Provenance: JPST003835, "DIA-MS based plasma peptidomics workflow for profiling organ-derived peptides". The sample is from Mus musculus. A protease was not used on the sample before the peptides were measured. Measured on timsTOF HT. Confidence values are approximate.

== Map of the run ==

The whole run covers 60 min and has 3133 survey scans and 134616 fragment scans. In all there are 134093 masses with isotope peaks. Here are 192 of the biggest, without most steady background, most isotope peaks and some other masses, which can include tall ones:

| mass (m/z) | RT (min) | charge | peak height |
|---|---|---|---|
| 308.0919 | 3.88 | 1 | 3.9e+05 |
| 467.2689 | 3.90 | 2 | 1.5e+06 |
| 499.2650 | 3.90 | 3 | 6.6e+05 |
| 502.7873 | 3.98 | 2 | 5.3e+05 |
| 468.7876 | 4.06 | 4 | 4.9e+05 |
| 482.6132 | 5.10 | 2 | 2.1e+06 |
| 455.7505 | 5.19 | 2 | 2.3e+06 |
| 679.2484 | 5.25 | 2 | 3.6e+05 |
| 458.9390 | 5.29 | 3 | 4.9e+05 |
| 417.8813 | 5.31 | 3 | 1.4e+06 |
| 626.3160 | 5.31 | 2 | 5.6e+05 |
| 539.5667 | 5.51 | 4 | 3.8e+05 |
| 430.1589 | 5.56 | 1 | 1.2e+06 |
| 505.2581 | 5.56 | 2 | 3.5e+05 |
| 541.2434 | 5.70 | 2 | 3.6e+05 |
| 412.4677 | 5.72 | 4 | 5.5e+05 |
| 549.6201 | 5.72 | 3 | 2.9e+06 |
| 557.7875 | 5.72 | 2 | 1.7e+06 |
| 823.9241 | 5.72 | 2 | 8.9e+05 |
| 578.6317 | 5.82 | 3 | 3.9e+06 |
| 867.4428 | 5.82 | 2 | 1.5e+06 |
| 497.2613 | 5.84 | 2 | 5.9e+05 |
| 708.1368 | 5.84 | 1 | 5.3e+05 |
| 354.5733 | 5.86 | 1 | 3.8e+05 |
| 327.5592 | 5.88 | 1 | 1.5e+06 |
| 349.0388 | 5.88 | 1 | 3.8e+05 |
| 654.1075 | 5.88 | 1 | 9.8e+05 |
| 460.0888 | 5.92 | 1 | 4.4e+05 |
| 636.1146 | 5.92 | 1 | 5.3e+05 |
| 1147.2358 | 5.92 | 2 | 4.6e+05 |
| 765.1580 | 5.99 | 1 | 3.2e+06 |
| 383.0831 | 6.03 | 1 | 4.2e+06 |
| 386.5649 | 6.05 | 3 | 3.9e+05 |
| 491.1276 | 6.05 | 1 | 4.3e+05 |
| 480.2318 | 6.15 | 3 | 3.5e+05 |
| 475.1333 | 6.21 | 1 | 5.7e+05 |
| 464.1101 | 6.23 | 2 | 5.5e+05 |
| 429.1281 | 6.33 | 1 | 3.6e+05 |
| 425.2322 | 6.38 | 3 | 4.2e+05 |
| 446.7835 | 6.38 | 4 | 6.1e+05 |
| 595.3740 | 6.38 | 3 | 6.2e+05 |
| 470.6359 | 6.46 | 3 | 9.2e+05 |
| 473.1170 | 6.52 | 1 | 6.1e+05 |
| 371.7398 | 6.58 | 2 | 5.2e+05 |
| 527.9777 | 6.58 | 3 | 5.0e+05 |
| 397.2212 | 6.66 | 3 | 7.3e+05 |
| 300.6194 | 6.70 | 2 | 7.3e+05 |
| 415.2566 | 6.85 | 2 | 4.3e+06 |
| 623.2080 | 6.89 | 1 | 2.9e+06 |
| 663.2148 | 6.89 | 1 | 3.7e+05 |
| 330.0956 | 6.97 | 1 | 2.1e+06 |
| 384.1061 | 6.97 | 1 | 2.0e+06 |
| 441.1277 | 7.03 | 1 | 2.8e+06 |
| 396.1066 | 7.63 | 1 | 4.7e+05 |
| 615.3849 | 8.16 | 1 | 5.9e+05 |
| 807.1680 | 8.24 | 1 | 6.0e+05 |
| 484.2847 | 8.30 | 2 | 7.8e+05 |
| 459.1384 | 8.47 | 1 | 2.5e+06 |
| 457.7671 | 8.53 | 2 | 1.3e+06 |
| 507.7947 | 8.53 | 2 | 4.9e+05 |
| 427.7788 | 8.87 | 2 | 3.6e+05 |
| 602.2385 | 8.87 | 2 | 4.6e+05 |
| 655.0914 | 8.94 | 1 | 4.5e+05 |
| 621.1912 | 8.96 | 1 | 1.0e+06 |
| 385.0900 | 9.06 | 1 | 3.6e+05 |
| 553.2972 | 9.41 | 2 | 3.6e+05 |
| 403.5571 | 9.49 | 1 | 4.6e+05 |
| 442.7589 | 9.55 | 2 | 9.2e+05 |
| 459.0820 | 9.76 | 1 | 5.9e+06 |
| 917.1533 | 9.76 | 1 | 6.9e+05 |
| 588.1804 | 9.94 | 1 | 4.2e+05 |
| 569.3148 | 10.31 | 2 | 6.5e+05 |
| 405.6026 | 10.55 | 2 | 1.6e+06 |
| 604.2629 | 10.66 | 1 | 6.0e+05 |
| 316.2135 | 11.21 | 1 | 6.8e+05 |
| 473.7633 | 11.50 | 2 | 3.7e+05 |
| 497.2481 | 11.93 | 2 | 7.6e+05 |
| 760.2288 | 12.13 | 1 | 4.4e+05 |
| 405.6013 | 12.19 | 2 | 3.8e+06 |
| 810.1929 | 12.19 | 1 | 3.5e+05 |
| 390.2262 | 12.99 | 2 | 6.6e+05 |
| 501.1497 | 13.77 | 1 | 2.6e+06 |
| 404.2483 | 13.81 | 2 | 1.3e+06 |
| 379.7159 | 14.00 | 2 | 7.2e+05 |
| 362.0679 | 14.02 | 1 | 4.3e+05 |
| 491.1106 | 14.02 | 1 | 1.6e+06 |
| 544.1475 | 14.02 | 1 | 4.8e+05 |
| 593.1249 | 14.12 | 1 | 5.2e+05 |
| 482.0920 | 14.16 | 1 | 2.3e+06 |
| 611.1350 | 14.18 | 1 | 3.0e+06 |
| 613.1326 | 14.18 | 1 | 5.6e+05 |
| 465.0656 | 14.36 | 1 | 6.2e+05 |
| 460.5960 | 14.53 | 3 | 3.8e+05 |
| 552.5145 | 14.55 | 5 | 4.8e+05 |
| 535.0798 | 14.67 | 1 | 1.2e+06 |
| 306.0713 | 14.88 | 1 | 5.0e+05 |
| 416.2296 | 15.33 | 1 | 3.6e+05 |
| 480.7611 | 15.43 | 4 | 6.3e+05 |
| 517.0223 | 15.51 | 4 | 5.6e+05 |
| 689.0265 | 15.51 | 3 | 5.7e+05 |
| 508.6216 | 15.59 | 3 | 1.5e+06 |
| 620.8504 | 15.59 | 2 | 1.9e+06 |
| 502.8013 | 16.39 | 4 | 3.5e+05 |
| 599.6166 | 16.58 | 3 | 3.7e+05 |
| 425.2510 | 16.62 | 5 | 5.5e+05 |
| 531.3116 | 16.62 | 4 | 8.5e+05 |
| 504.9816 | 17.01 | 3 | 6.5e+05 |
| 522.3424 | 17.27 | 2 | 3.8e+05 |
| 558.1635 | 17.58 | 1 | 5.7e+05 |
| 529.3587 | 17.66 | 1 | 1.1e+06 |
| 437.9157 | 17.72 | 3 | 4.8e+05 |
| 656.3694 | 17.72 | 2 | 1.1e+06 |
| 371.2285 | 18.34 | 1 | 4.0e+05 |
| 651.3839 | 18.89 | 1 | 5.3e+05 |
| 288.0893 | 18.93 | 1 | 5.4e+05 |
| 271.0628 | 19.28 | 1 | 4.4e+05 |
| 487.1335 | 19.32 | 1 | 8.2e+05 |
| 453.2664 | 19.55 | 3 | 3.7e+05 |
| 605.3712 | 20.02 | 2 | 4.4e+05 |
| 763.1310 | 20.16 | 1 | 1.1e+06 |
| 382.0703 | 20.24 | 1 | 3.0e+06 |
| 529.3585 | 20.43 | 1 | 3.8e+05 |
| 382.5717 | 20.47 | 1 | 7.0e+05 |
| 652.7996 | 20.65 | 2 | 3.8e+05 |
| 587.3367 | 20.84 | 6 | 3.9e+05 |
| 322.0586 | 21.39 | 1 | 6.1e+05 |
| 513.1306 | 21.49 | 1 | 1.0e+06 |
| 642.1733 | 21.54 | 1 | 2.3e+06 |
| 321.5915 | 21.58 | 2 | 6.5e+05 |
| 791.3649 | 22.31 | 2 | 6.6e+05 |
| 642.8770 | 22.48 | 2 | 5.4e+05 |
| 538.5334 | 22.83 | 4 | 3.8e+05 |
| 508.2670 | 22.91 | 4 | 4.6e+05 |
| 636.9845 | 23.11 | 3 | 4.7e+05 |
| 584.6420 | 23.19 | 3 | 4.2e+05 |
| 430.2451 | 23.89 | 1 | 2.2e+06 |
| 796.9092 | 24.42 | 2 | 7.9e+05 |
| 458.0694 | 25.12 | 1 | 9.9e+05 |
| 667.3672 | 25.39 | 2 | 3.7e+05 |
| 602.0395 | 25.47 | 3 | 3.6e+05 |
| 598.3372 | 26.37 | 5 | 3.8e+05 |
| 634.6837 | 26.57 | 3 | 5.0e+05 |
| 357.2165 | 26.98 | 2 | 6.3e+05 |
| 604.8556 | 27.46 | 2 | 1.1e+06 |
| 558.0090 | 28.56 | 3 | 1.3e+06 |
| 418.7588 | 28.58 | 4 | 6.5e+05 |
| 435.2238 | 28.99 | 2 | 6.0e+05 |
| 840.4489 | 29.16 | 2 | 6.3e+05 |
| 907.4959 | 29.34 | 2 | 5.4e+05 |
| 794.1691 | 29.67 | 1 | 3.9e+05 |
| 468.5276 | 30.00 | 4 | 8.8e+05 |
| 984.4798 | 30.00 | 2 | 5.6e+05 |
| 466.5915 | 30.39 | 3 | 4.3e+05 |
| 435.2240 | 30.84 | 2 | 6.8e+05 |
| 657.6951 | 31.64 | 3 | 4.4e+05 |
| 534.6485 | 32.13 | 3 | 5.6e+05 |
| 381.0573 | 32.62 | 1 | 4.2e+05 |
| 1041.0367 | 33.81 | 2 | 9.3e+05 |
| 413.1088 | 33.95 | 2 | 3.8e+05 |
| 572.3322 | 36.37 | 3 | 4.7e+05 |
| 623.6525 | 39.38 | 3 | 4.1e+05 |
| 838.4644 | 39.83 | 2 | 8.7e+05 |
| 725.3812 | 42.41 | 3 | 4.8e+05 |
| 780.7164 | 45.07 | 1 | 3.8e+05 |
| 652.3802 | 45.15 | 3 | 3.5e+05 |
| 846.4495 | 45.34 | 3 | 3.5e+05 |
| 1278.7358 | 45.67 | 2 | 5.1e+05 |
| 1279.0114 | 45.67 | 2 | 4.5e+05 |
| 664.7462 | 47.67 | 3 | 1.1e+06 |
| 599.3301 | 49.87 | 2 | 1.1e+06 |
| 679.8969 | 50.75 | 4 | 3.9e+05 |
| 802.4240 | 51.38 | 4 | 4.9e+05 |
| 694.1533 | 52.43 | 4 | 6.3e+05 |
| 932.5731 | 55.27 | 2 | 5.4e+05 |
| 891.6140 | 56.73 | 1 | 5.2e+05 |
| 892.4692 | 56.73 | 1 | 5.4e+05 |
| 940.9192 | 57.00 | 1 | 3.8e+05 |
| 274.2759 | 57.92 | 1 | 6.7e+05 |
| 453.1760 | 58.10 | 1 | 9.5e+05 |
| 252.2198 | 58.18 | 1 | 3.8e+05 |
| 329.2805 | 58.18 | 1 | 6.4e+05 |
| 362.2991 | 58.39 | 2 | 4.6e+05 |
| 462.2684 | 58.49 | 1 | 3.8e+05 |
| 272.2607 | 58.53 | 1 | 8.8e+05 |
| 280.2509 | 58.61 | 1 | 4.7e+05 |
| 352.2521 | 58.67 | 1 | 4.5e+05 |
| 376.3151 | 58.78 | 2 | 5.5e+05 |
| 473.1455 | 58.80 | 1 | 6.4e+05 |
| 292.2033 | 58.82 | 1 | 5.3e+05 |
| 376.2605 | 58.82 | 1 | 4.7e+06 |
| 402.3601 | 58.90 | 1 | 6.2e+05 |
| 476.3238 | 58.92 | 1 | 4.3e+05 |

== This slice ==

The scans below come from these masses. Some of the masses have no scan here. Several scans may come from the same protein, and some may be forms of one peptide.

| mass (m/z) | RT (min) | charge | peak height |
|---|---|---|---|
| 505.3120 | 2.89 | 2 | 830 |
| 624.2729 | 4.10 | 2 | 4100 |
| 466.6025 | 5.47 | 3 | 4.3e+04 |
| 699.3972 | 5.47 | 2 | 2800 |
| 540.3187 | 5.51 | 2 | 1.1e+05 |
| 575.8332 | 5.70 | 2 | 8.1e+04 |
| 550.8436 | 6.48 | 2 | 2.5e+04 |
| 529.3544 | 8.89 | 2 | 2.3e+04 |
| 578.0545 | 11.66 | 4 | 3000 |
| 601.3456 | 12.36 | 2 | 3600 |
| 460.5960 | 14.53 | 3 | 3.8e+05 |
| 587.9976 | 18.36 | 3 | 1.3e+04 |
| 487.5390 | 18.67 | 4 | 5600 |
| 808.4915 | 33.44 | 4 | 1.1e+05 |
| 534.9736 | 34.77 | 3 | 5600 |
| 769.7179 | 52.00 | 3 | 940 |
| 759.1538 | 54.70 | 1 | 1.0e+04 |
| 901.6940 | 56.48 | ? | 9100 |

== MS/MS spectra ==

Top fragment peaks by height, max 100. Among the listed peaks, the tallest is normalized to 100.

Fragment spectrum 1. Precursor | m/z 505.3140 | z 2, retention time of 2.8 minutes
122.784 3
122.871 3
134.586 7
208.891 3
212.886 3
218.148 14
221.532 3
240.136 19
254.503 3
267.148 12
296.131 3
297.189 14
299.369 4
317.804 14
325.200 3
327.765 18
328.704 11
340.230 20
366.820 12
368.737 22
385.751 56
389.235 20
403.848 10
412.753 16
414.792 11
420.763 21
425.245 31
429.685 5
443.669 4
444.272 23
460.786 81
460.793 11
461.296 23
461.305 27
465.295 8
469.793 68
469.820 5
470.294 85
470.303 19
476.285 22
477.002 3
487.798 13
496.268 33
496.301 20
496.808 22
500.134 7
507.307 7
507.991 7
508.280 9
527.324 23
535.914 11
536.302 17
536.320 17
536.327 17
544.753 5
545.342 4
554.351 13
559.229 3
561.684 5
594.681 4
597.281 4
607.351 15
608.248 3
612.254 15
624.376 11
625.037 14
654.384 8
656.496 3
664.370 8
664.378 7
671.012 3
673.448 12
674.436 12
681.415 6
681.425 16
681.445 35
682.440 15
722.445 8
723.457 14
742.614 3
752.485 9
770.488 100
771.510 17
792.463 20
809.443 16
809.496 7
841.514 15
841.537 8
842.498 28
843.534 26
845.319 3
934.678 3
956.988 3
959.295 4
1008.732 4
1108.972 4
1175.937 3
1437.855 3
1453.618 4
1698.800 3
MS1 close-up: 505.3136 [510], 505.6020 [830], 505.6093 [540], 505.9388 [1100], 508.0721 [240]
Top hit: APAPKAAGKKA, very strong
Protein: Large ribosomal subunit protein eL14 (Rpl14, Q9CR57)
Explained peaks:
ion	m/z
y2+	218.15
y6+	545.34
y7+	673.45
y8+	770.49
y8++	385.75
y9+	841.54
y10++	469.79
b3+	240.14
b6+	536.32
b7+	607.35
b8+	664.38
b9+	792.46
b10++	460.79
y7-NH3++	328.70
y9-NH3++	412.75
precursor-H2O++	496.30

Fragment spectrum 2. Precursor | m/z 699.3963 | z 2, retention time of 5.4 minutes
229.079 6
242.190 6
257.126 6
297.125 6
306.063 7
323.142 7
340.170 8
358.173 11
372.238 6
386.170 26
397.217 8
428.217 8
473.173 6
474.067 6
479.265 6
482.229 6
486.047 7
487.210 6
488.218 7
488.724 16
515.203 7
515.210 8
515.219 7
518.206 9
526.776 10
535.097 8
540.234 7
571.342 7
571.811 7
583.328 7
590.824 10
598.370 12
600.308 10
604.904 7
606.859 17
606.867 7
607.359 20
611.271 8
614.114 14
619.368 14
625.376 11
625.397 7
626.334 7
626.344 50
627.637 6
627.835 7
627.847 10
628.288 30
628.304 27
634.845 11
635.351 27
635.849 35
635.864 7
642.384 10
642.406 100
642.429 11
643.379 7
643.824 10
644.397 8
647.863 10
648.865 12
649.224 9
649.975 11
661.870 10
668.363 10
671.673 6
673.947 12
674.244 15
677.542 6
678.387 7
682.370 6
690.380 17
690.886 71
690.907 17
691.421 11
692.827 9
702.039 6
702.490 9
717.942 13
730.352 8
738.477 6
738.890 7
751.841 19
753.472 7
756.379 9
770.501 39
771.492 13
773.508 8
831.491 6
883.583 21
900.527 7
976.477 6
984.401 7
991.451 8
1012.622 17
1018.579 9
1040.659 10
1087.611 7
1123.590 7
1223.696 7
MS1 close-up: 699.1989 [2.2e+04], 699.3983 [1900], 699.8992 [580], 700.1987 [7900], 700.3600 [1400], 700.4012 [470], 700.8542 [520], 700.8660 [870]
Top hit: NAAEELKPRNKK, very strong
Protein: mRNA export factor (Rae1, Q8C570)
Explained peaks:
ion	m/z
y5+	642.41
y6+	770.50
y7+	883.58
y8+	1012.62
y9++	571.34
y10++	606.86
y11++	642.38
b3+	257.13
b4+	386.17
b5+	515.21
b6+	628.29
b7+	756.38
b10+	1123.59
b11++	626.34
y5-NH3+	625.38
y6-NH3+	753.47
b6-NH3+	611.27
a4+	358.17
precursor-H2O++	690.38
precursor-NH3++	690.89
y10++ isotope	607.36

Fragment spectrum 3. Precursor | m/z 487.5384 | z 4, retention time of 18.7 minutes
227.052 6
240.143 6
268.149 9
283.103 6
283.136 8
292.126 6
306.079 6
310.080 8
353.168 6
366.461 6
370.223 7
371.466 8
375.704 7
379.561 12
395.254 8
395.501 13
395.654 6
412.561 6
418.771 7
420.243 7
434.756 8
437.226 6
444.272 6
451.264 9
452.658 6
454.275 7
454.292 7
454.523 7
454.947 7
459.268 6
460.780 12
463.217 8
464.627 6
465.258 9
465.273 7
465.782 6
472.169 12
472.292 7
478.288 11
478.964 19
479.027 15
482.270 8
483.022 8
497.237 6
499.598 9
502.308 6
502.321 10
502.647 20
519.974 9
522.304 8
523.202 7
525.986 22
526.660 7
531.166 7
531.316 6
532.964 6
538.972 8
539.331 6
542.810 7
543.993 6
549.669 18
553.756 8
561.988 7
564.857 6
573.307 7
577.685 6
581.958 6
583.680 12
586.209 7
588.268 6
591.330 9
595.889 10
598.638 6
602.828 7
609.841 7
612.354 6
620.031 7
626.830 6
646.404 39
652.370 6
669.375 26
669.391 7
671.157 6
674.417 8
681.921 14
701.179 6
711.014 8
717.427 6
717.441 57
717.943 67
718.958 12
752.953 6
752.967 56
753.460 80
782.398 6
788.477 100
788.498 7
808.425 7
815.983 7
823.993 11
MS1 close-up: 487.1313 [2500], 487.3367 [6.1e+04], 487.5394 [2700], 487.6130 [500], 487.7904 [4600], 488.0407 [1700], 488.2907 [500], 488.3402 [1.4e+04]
Top hit: AQTAAAAAPRIKKFAIYR, very strong
Protein: Succinate dehydrogenase [ubiquinone] iron-sulfur subunit, mitochondrial (Sdhb, Q9CQA3)
Explained peaks:
ion	m/z
y3+	451.26
y4+	522.30
y5+	669.38
y10++	646.40
y11++	681.92
y11+++	454.95
y12++	717.44
y13++	752.95
y13+++	502.31
y14++	788.48
y14+++	525.99
y15++	823.99
y15+++	549.67
b3-H2O+	283.14
b6-NH3+	497.24
y12++ isotope	717.94

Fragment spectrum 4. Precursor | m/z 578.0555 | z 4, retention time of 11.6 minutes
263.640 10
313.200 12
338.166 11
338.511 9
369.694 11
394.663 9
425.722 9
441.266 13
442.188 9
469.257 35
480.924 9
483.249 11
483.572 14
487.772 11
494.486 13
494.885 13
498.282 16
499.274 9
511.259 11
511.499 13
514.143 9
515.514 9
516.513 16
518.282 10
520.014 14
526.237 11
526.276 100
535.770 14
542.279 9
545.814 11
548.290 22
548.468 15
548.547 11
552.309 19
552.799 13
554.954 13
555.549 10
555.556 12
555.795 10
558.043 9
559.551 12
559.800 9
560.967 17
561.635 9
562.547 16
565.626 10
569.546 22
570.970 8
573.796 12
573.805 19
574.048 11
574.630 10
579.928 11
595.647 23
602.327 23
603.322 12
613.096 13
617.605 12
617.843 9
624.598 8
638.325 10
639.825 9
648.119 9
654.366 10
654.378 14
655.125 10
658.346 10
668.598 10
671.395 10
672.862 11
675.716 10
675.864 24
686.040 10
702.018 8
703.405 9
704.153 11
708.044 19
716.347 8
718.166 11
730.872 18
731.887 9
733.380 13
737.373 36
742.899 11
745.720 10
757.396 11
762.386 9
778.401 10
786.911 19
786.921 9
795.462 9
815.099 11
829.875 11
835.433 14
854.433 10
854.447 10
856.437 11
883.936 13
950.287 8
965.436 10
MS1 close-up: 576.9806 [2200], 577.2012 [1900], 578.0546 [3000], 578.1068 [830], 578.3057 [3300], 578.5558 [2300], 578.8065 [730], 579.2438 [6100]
Top hit: RTPNGPNIDKKEDLEGKNNLG, strong
Protein: Heat shock protein 105 kDa (Hsph1, Q61699)
Explained peaks:
ion	m/z
y6+	602.33
y12++	672.86
y14++	786.91
b4+	469.26
b5+	526.28
b5++	263.64
b7+	737.37
b8++	425.72
b9++	483.25
b12++	675.86
b13++	733.38
b15++	854.43
y10-H2O++	535.77
y14-NH3++	778.40
y15-NH3++	835.43
y16-NH3++	883.94
a5+	498.28
precursor-NH3++++	573.80
precursor-NH3++++ isotope	574.05

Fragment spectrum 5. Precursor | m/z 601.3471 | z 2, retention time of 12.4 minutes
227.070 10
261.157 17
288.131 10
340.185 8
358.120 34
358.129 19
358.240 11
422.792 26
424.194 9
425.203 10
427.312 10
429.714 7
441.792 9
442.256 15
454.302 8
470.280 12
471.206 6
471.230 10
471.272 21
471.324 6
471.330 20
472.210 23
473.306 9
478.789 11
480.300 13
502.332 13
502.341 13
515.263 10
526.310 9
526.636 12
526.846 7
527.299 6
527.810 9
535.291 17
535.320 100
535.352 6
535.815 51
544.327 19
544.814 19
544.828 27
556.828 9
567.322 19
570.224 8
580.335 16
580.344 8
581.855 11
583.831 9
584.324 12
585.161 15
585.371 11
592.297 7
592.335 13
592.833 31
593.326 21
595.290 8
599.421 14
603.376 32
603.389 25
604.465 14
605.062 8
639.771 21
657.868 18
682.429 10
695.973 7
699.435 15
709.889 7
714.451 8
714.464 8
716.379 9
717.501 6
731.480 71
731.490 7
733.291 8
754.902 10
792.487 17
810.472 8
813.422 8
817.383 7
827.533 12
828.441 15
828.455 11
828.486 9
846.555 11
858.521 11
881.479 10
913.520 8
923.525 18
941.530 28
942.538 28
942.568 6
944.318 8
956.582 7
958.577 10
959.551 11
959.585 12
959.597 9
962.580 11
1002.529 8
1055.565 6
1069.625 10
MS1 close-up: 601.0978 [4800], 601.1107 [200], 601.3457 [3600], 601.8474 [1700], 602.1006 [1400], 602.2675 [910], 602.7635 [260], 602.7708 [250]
Top hit: [Acetyl]-AEDIKTKIKN, very strong
Protein: Cytochrome c oxidase subunit 6B1 (Cox6b1, P56391)
Explained peaks:
ion	m/z
y2+	261.16
y4+	502.33
y5+	603.39
y6+	731.48
y7++	422.79
y8+	959.59
y8++	480.30
y9++	544.81
b3+	358.12
b4+	471.21
b7+	828.44
b8+	941.53
b8++	471.27
b9+	1069.63
b9++	535.32
y5-H2O+	585.37
y6-NH3+	714.45
y7-NH3+	827.53
y8-NH3+	942.57
y9-H2O++	535.82
b8-H2O+	923.53
b9-H2O++	526.31
precursor-H2O++	592.34
precursor-NH3++	592.83
internal IKTK	471.33
b8+ isotope	942.54

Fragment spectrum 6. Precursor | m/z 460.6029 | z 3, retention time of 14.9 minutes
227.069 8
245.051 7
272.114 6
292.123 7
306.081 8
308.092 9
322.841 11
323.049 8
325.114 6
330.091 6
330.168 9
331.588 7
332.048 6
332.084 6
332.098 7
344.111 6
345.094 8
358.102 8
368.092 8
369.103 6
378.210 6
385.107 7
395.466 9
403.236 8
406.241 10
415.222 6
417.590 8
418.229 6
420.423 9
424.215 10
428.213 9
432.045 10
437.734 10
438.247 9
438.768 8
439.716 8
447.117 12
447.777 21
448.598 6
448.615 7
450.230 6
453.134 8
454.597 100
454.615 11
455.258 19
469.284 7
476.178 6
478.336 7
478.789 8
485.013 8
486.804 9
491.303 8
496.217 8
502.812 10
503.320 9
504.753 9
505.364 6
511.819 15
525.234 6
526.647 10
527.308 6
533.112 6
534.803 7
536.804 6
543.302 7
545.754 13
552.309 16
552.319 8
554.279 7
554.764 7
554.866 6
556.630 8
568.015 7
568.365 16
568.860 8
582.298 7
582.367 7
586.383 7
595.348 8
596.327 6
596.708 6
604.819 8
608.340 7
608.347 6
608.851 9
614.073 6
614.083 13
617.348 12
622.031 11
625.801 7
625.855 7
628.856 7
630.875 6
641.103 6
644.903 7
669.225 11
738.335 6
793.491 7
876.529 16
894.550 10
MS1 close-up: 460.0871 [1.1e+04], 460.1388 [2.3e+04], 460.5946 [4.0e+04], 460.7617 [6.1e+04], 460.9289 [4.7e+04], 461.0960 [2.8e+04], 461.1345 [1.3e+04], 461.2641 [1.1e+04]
Top hit: EDIKTKIKNYK, very strong
Protein: Cytochrome c oxidase subunit 6B1 (Cox6b1, P56391)
Explained peaks:
ion	m/z
y3+	424.22
y4+	552.31
y6+	793.49
y7+	894.55
y7++	447.78
y8++	511.82
y9++	568.37
b8++	478.79
b10++	617.35
y7-H2O+	876.53
y7-H2O++	438.77
y8-H2O++	502.81
b2-H2O+	227.07
b9-NH3++	527.31
b10-H2O++	608.34
a3+	330.17
precursor-H2O+++	454.60

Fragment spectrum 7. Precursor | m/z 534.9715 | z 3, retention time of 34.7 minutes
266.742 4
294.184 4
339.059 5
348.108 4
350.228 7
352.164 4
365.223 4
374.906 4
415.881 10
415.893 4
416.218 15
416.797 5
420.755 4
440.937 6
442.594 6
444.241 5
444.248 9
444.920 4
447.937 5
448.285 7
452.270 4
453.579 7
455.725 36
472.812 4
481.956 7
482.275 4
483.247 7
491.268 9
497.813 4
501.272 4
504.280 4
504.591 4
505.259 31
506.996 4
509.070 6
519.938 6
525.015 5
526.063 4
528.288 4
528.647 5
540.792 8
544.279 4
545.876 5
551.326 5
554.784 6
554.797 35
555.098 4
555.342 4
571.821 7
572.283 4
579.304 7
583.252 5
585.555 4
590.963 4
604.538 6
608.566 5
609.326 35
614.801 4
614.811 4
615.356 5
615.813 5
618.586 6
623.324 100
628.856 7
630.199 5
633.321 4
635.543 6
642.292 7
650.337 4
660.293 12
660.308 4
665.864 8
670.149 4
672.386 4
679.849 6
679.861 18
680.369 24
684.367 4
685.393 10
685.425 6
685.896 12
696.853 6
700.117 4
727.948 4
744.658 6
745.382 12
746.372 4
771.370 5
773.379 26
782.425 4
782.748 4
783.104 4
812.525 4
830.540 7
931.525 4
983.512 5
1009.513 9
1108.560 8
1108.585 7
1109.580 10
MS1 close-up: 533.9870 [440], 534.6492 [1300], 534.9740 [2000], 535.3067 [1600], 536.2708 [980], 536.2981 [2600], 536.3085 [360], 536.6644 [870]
Top hit: RSADETIHVVHLIL, very strong
Protein: E3 ubiquitin-protein ligase RNF213 (Rnf213, E9Q555)
Explained peaks:
ion	m/z
y7+	830.54
b6+	660.29
b7+	773.38
b8++	455.73
b9+	1009.51
b9++	505.26
b10+	1108.59
b10++	554.80
b11++	623.32
b12++	679.86
b6-H2O+	642.29
b11-NH3++	614.81
b12++ isotope	680.37

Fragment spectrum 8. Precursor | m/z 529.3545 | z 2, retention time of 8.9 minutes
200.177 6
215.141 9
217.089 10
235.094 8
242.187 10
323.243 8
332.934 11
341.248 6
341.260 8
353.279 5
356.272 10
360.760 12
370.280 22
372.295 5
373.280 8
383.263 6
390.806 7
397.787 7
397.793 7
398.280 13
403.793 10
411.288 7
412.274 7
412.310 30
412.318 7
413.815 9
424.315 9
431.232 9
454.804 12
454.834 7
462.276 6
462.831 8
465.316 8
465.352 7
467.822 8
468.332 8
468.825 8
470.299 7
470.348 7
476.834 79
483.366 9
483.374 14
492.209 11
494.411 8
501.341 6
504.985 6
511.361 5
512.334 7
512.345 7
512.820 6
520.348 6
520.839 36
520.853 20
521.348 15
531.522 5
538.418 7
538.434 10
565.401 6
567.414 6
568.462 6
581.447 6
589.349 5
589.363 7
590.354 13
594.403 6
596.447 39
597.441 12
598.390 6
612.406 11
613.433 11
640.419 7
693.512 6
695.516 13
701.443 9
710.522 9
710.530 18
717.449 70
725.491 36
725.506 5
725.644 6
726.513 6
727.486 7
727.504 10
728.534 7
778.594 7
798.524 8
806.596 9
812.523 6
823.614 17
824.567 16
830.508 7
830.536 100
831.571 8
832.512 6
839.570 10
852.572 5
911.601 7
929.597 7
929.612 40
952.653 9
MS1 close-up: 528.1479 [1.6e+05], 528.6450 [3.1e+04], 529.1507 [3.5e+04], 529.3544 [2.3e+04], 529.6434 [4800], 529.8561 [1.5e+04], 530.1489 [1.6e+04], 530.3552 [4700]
Top hit: unidentified
Some peaks fit a peptide that may have been co-isolated: KVIKKILES (2+), giving y2+ 235.09, b5+ 597.44, b6+ 710.53, y6+ 717.45, b7+ 823.61, y7+ 830.54, y8+ 929.60, b8+ 952.65

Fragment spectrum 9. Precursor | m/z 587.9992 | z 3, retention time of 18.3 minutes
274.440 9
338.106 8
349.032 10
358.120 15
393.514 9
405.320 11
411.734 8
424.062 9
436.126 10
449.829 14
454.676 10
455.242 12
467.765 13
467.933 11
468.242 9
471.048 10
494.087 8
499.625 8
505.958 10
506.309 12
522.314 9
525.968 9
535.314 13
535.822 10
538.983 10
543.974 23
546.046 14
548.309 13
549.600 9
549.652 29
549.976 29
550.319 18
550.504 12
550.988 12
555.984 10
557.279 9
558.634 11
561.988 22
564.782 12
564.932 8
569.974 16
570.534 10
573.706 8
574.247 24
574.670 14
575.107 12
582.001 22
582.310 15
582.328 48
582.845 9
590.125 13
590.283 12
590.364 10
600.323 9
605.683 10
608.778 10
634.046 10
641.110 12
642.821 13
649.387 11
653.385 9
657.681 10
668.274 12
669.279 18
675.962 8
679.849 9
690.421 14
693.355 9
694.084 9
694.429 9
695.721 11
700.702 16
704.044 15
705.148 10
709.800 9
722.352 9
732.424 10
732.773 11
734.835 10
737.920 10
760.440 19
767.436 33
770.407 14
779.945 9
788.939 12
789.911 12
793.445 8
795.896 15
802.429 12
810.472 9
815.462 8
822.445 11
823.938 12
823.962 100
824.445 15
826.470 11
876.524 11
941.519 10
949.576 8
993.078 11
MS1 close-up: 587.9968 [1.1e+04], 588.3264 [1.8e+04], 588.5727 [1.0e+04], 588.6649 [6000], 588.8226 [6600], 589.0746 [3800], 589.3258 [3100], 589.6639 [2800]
Relative to scan 5, the neutral mass is about 560.30 Da heavier. Shared peaks include scan 5's b3+, b8+ and b9++. Shifted by that mass, divided by the ion's charge: that scan's y8++ to 760.44 (y13++ here).
Top hit: [Acetyl]-AEDIKTKIKNYKTAP, moderate
Protein: Cytochrome c oxidase subunit 6B1 (Cox6b1, P56391), if the peptide is right
Explained peaks:
ion	m/z
y6+	693.36
y8++	467.77
y13++	760.44
b3+	358.12
b8+	941.52
b9++	535.31
b12++	737.92
b14++	823.96
y12-NH3++	694.43
b14-NH3++	815.46
precursor-H2O+++	582.00
precursor-NH3+++	582.33

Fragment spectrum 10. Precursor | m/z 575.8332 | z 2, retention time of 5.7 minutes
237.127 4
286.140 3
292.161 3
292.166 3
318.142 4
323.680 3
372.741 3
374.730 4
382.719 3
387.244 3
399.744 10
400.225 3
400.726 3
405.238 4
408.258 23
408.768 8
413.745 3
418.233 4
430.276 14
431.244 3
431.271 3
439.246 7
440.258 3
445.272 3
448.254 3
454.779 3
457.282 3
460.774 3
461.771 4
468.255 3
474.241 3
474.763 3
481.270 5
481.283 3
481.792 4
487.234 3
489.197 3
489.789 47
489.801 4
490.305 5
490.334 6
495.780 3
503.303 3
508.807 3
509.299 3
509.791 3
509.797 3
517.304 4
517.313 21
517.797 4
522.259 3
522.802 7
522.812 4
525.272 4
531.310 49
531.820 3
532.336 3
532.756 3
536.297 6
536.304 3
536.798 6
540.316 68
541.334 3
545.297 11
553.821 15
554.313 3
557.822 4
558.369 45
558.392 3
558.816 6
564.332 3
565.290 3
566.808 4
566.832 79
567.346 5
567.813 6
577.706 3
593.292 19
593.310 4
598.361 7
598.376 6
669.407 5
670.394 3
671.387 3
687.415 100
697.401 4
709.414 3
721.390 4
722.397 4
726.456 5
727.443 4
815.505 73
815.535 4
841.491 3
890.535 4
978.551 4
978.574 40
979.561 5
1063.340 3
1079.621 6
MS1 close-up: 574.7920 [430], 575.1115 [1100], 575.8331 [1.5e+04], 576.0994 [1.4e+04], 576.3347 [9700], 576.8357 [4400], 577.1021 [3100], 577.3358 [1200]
Top hit: ATYKEKRALA, very strong
Protein: Succinate dehydrogenase [ubiquinone] iron-sulfur subunit, mitochondrial (Sdhb, Q9CQA3)
Explained peaks:
ion	m/z
y4+	430.28
y5+	558.37
y6+	687.42
y7+	815.51
y7++	408.26
y8+	978.57
y8++	489.79
y9+	1079.62
y9++	540.32
b5+	593.29
b6+	721.39
b7++	439.25
b8++	474.76
b9++	531.31
y6-H2O+	669.41
y6-NH3+	670.39
y7-NH3++	399.74
y8-NH3++	481.27
b3-H2O+	318.14
b9-NH3++	522.80
precursor-H2O++	566.83
internal YK	292.17
internal TYKE	522.26

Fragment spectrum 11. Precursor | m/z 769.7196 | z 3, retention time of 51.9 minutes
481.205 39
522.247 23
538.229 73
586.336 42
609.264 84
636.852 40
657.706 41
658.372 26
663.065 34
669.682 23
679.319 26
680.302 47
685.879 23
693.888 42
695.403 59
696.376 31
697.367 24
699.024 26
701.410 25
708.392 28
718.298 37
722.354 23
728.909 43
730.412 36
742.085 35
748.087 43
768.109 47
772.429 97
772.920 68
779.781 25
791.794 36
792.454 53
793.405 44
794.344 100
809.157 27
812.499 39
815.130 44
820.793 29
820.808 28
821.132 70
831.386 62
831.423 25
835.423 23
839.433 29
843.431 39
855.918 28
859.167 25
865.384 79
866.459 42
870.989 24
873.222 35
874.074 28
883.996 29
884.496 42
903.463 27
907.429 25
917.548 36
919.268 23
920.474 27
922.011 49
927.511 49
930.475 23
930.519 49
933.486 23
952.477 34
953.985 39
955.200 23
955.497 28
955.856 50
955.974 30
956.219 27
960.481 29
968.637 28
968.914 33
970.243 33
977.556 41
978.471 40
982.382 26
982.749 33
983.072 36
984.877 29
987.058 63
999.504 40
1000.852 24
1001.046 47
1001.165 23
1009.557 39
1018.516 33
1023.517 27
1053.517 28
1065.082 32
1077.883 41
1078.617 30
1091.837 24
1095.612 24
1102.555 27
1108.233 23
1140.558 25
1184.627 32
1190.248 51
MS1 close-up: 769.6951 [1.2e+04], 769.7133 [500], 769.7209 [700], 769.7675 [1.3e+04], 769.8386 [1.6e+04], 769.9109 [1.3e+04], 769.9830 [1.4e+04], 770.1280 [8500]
Top hit: no peptide assigned

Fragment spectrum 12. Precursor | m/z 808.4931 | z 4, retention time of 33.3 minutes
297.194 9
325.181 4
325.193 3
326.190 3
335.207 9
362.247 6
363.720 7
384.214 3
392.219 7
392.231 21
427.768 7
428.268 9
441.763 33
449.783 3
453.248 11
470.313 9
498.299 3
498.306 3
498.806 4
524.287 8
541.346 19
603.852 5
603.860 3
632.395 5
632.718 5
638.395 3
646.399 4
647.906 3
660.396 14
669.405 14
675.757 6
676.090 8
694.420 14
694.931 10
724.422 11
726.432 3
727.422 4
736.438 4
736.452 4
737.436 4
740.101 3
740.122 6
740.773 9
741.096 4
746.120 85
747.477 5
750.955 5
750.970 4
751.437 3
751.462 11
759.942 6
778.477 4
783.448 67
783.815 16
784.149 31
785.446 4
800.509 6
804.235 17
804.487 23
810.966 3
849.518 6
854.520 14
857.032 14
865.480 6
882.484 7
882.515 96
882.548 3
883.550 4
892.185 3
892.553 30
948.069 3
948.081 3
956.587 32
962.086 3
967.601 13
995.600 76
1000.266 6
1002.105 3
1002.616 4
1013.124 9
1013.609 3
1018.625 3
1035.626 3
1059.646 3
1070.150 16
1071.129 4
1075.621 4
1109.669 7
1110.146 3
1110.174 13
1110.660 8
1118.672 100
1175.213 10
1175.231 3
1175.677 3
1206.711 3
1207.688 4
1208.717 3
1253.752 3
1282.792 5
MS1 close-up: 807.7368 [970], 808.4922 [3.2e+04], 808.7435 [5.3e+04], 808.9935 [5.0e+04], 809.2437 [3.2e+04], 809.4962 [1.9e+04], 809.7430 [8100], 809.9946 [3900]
Top hit: unknown

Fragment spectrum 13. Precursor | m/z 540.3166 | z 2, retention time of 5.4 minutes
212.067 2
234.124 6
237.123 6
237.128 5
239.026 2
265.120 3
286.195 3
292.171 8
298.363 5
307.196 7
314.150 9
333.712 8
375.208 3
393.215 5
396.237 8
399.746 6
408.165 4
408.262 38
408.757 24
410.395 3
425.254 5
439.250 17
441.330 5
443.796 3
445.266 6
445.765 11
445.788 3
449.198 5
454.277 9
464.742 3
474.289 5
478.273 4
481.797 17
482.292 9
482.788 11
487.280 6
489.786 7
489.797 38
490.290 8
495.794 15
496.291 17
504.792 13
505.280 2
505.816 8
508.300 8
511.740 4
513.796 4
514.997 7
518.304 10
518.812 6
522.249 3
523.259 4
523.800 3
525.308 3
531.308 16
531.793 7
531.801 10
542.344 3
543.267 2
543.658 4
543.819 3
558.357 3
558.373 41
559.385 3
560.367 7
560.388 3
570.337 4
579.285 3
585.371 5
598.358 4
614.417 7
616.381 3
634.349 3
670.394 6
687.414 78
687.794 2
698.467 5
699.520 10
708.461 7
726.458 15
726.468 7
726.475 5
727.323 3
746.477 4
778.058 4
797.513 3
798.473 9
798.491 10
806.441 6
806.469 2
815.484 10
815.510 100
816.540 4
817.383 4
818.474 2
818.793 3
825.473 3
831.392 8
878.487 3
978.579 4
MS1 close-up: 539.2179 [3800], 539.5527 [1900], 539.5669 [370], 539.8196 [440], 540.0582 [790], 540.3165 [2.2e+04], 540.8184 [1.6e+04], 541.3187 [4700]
Against scan 10, this peptide measures about 71.03 Da lighter. Recurring here: that scan's y5+, y6+, y7+, y7++, y8+ and y8++. Shifted by that mass, divided by the ion's charge: that scan's b5+ to 522.25 (b4+ here), b8++ to 439.25 (b7++ here), b9++ to 495.79 (b8++ here).
Top hit: TYKEKRALA, very strong
Protein: Succinate dehydrogenase [ubiquinone] iron-sulfur subunit, mitochondrial (Sdhb, Q9CQA3)
Explained peaks:
ion	m/z
y5+	558.37
y6+	687.41
y7+	815.51
y7++	408.26
y8+	978.58
y8++	489.79
b2+	265.12
b3+	393.22
b4+	522.25
b6+	806.44
b7++	439.25
b8++	495.79
y6-NH3+	670.39
y7-H2O+	797.51
y7-NH3+	798.49
y7-NH3++	399.75
b3-H2O+	375.21
b8-NH3++	487.28
a2+	237.12
precursor-H2O++	531.31
precursor-NH3++	531.80
internal KEKR	542.34
y8++ isotope	490.29
b8++ isotope	496.29

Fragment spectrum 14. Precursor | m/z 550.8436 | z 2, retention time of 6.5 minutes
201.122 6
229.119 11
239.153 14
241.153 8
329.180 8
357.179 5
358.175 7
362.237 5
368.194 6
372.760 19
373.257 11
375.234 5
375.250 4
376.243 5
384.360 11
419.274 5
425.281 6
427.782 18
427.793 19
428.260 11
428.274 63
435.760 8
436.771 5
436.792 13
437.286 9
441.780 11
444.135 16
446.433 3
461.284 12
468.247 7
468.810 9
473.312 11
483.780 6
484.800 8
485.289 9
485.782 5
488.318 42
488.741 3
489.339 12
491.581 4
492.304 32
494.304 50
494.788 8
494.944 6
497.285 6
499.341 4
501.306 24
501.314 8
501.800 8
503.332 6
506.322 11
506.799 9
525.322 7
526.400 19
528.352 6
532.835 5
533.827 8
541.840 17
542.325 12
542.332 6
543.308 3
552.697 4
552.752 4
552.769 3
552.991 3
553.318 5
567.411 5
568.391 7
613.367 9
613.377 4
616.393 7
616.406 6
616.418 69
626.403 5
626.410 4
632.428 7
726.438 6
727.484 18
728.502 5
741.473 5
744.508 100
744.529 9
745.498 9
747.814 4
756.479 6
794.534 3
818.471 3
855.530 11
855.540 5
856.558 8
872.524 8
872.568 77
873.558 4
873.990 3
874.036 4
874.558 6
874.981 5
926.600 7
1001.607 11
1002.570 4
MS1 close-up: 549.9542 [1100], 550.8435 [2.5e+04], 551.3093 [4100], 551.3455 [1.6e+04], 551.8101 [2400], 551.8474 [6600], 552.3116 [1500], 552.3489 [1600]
Top hit: VEQKKIRSL, very strong
Protein: Large ribosomal subunit protein bL33m (Mrpl33, Q9CQP0)
Explained peaks:
ion	m/z
y3+	375.23
y4+	488.32
y5+	616.42
y6+	744.51
y6++	372.76
y7+	872.57
y7++	436.79
y8+	1001.61
y8++	501.31
b2+	229.12
b3+	357.18
b5+	613.37
b6+	726.44
b7++	441.78
b8++	485.29
y6-NH3+	727.48
y7-NH3+	855.54
y7-H2O++	427.78
y7-NH3++	428.27
y8-H2O++	492.30
b4-NH3+	468.25
a2+	201.12
a3+	329.18
precursor-H2O++	541.84
precursor-NH3++	542.33

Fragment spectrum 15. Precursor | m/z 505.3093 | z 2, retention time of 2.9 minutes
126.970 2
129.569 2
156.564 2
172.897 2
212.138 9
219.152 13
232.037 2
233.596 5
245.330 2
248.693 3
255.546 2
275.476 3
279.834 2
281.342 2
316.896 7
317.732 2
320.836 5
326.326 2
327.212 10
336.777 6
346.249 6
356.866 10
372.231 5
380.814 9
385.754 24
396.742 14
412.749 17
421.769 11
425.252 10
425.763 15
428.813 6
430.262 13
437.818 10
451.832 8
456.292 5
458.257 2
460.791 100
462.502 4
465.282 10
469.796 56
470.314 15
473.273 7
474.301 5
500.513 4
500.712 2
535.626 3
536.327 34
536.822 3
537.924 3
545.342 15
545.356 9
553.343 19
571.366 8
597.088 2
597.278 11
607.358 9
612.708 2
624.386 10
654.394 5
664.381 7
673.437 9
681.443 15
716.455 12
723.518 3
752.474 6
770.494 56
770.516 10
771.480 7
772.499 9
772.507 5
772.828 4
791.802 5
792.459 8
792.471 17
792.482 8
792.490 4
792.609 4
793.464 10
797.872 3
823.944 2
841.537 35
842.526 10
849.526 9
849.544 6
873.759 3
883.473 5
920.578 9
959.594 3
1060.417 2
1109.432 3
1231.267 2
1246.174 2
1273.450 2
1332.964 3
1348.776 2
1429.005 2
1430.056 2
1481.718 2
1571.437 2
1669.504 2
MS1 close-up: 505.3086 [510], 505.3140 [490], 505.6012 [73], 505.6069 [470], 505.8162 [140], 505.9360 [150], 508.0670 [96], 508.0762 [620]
The same precursor as scan 1 and at about the same time. The peaks in common include that scan's b9+, b10++, y6+, y7+, y8+, y8++, y9+ and y10++.
Top hit: APAPKAAGKKA, very strong
Protein: Large ribosomal subunit protein eL14 (Rpl14, Q9CR57)
Explained peaks:
ion	m/z
y3+	346.25
y5+	474.30
y6+	545.34
y7+	673.44
y8+	770.49
y8++	385.75
y9+	841.54
y10++	469.80
b5+	465.28
b6+	536.33
b7+	607.36
b8+	664.38
b9+	792.47
b9++	396.74
b10+	920.58
b10++	460.79
y9-NH3++	412.75
a3+	212.14
internal PKAAG	425.25

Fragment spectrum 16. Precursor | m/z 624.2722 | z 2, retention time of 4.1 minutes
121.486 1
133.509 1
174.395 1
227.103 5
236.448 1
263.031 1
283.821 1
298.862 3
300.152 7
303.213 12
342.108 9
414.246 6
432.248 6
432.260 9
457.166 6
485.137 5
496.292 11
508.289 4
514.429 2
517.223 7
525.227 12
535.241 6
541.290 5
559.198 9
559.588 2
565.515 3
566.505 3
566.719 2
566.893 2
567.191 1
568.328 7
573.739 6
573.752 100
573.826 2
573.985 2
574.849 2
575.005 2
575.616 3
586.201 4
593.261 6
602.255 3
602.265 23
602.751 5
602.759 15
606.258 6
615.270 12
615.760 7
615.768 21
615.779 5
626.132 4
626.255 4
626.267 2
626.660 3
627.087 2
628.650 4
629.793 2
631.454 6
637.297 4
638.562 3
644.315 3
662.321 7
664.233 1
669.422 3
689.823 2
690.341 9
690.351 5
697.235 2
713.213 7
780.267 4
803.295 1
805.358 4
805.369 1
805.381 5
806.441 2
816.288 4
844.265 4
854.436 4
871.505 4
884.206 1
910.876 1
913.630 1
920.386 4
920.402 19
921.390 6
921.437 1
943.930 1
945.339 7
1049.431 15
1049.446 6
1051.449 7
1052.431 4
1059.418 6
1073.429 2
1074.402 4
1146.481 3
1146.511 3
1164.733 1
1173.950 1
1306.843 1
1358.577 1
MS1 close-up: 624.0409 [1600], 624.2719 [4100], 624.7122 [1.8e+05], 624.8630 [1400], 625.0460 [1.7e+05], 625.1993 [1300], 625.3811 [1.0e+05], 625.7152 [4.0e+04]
Top hit: TPEDDEEEKR, very strong
Protein: Mitochondrial inner membrane m-AAA protease component paraplegin (Spg7, Q3ULF4)
Explained peaks:
ion	m/z
y2+	303.21
y3+	432.26
y5+	690.34
y6+	805.37
y7+	920.40
y8+	1049.43
y8++	525.23
y9+	1146.48
y9++	573.75
b7+	816.29
b8+	945.34
b9+	1073.43
y3-H2O+	414.25
a3+	300.15
precursor-H2O++	615.27
precursor-NH3++	615.76
internal PEDDE	586.20

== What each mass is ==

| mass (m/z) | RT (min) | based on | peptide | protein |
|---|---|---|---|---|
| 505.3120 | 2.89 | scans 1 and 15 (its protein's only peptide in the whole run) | APAPKAAGKKA | Rpl14 (rests on one peptide) |
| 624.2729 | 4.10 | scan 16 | TPEDDEEEKR | Spg7 |
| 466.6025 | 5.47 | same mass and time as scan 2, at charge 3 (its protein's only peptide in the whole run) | NAAEELKPRNKK | Rae1 (rests on one peptide) |
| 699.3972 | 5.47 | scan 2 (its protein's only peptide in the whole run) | NAAEELKPRNKK | Rae1 (rests on one peptide) |
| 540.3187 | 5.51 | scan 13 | TYKEKRALA | Sdhb |
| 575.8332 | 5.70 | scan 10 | ATYKEKRALA | Sdhb |
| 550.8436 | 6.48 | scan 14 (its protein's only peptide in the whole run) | VEQKKIRSL | Mrpl33 (rests on one peptide) |
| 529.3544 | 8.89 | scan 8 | unknown | - |
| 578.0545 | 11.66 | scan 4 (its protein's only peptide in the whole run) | RTPNGPNIDKKEDLEGKNNLG | Hsph1 (rests on one peptide) |
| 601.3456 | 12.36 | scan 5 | [Acetyl]-AEDIKTKIKN | Cox6b1 |
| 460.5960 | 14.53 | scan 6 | EDIKTKIKNYK | Cox6b1 |
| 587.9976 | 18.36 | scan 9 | [Acetyl]-AEDIKTKIKNYKTAP (uncertain) | Cox6b1, if the peptide is right |
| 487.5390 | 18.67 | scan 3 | AQTAAAAAPRIKKFAIYR | Sdhb |
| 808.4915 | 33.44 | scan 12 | unknown | - |
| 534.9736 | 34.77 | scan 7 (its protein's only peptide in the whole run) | RSADETIHVVHLIL | Rnf213 (rests on one peptide) |
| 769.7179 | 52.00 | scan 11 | unknown | - |
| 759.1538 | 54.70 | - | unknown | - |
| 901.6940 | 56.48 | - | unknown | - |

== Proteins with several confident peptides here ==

- Scans 3, 10 and 13: 3 peptides of Succinate dehydrogenase [ubiquinone] iron-sulfur subunit, mitochondrial (Sdhb, Q9CQA3). These scans cover residues 31-48 and 273-282 of its 282 residues.
- Scans 5 and 6: 2 peptides of Cytochrome c oxidase subunit 6B1 (Cox6b1, P56391). These scans cover residues 2-13 of its 86 residues. Scan 9 may belong here too.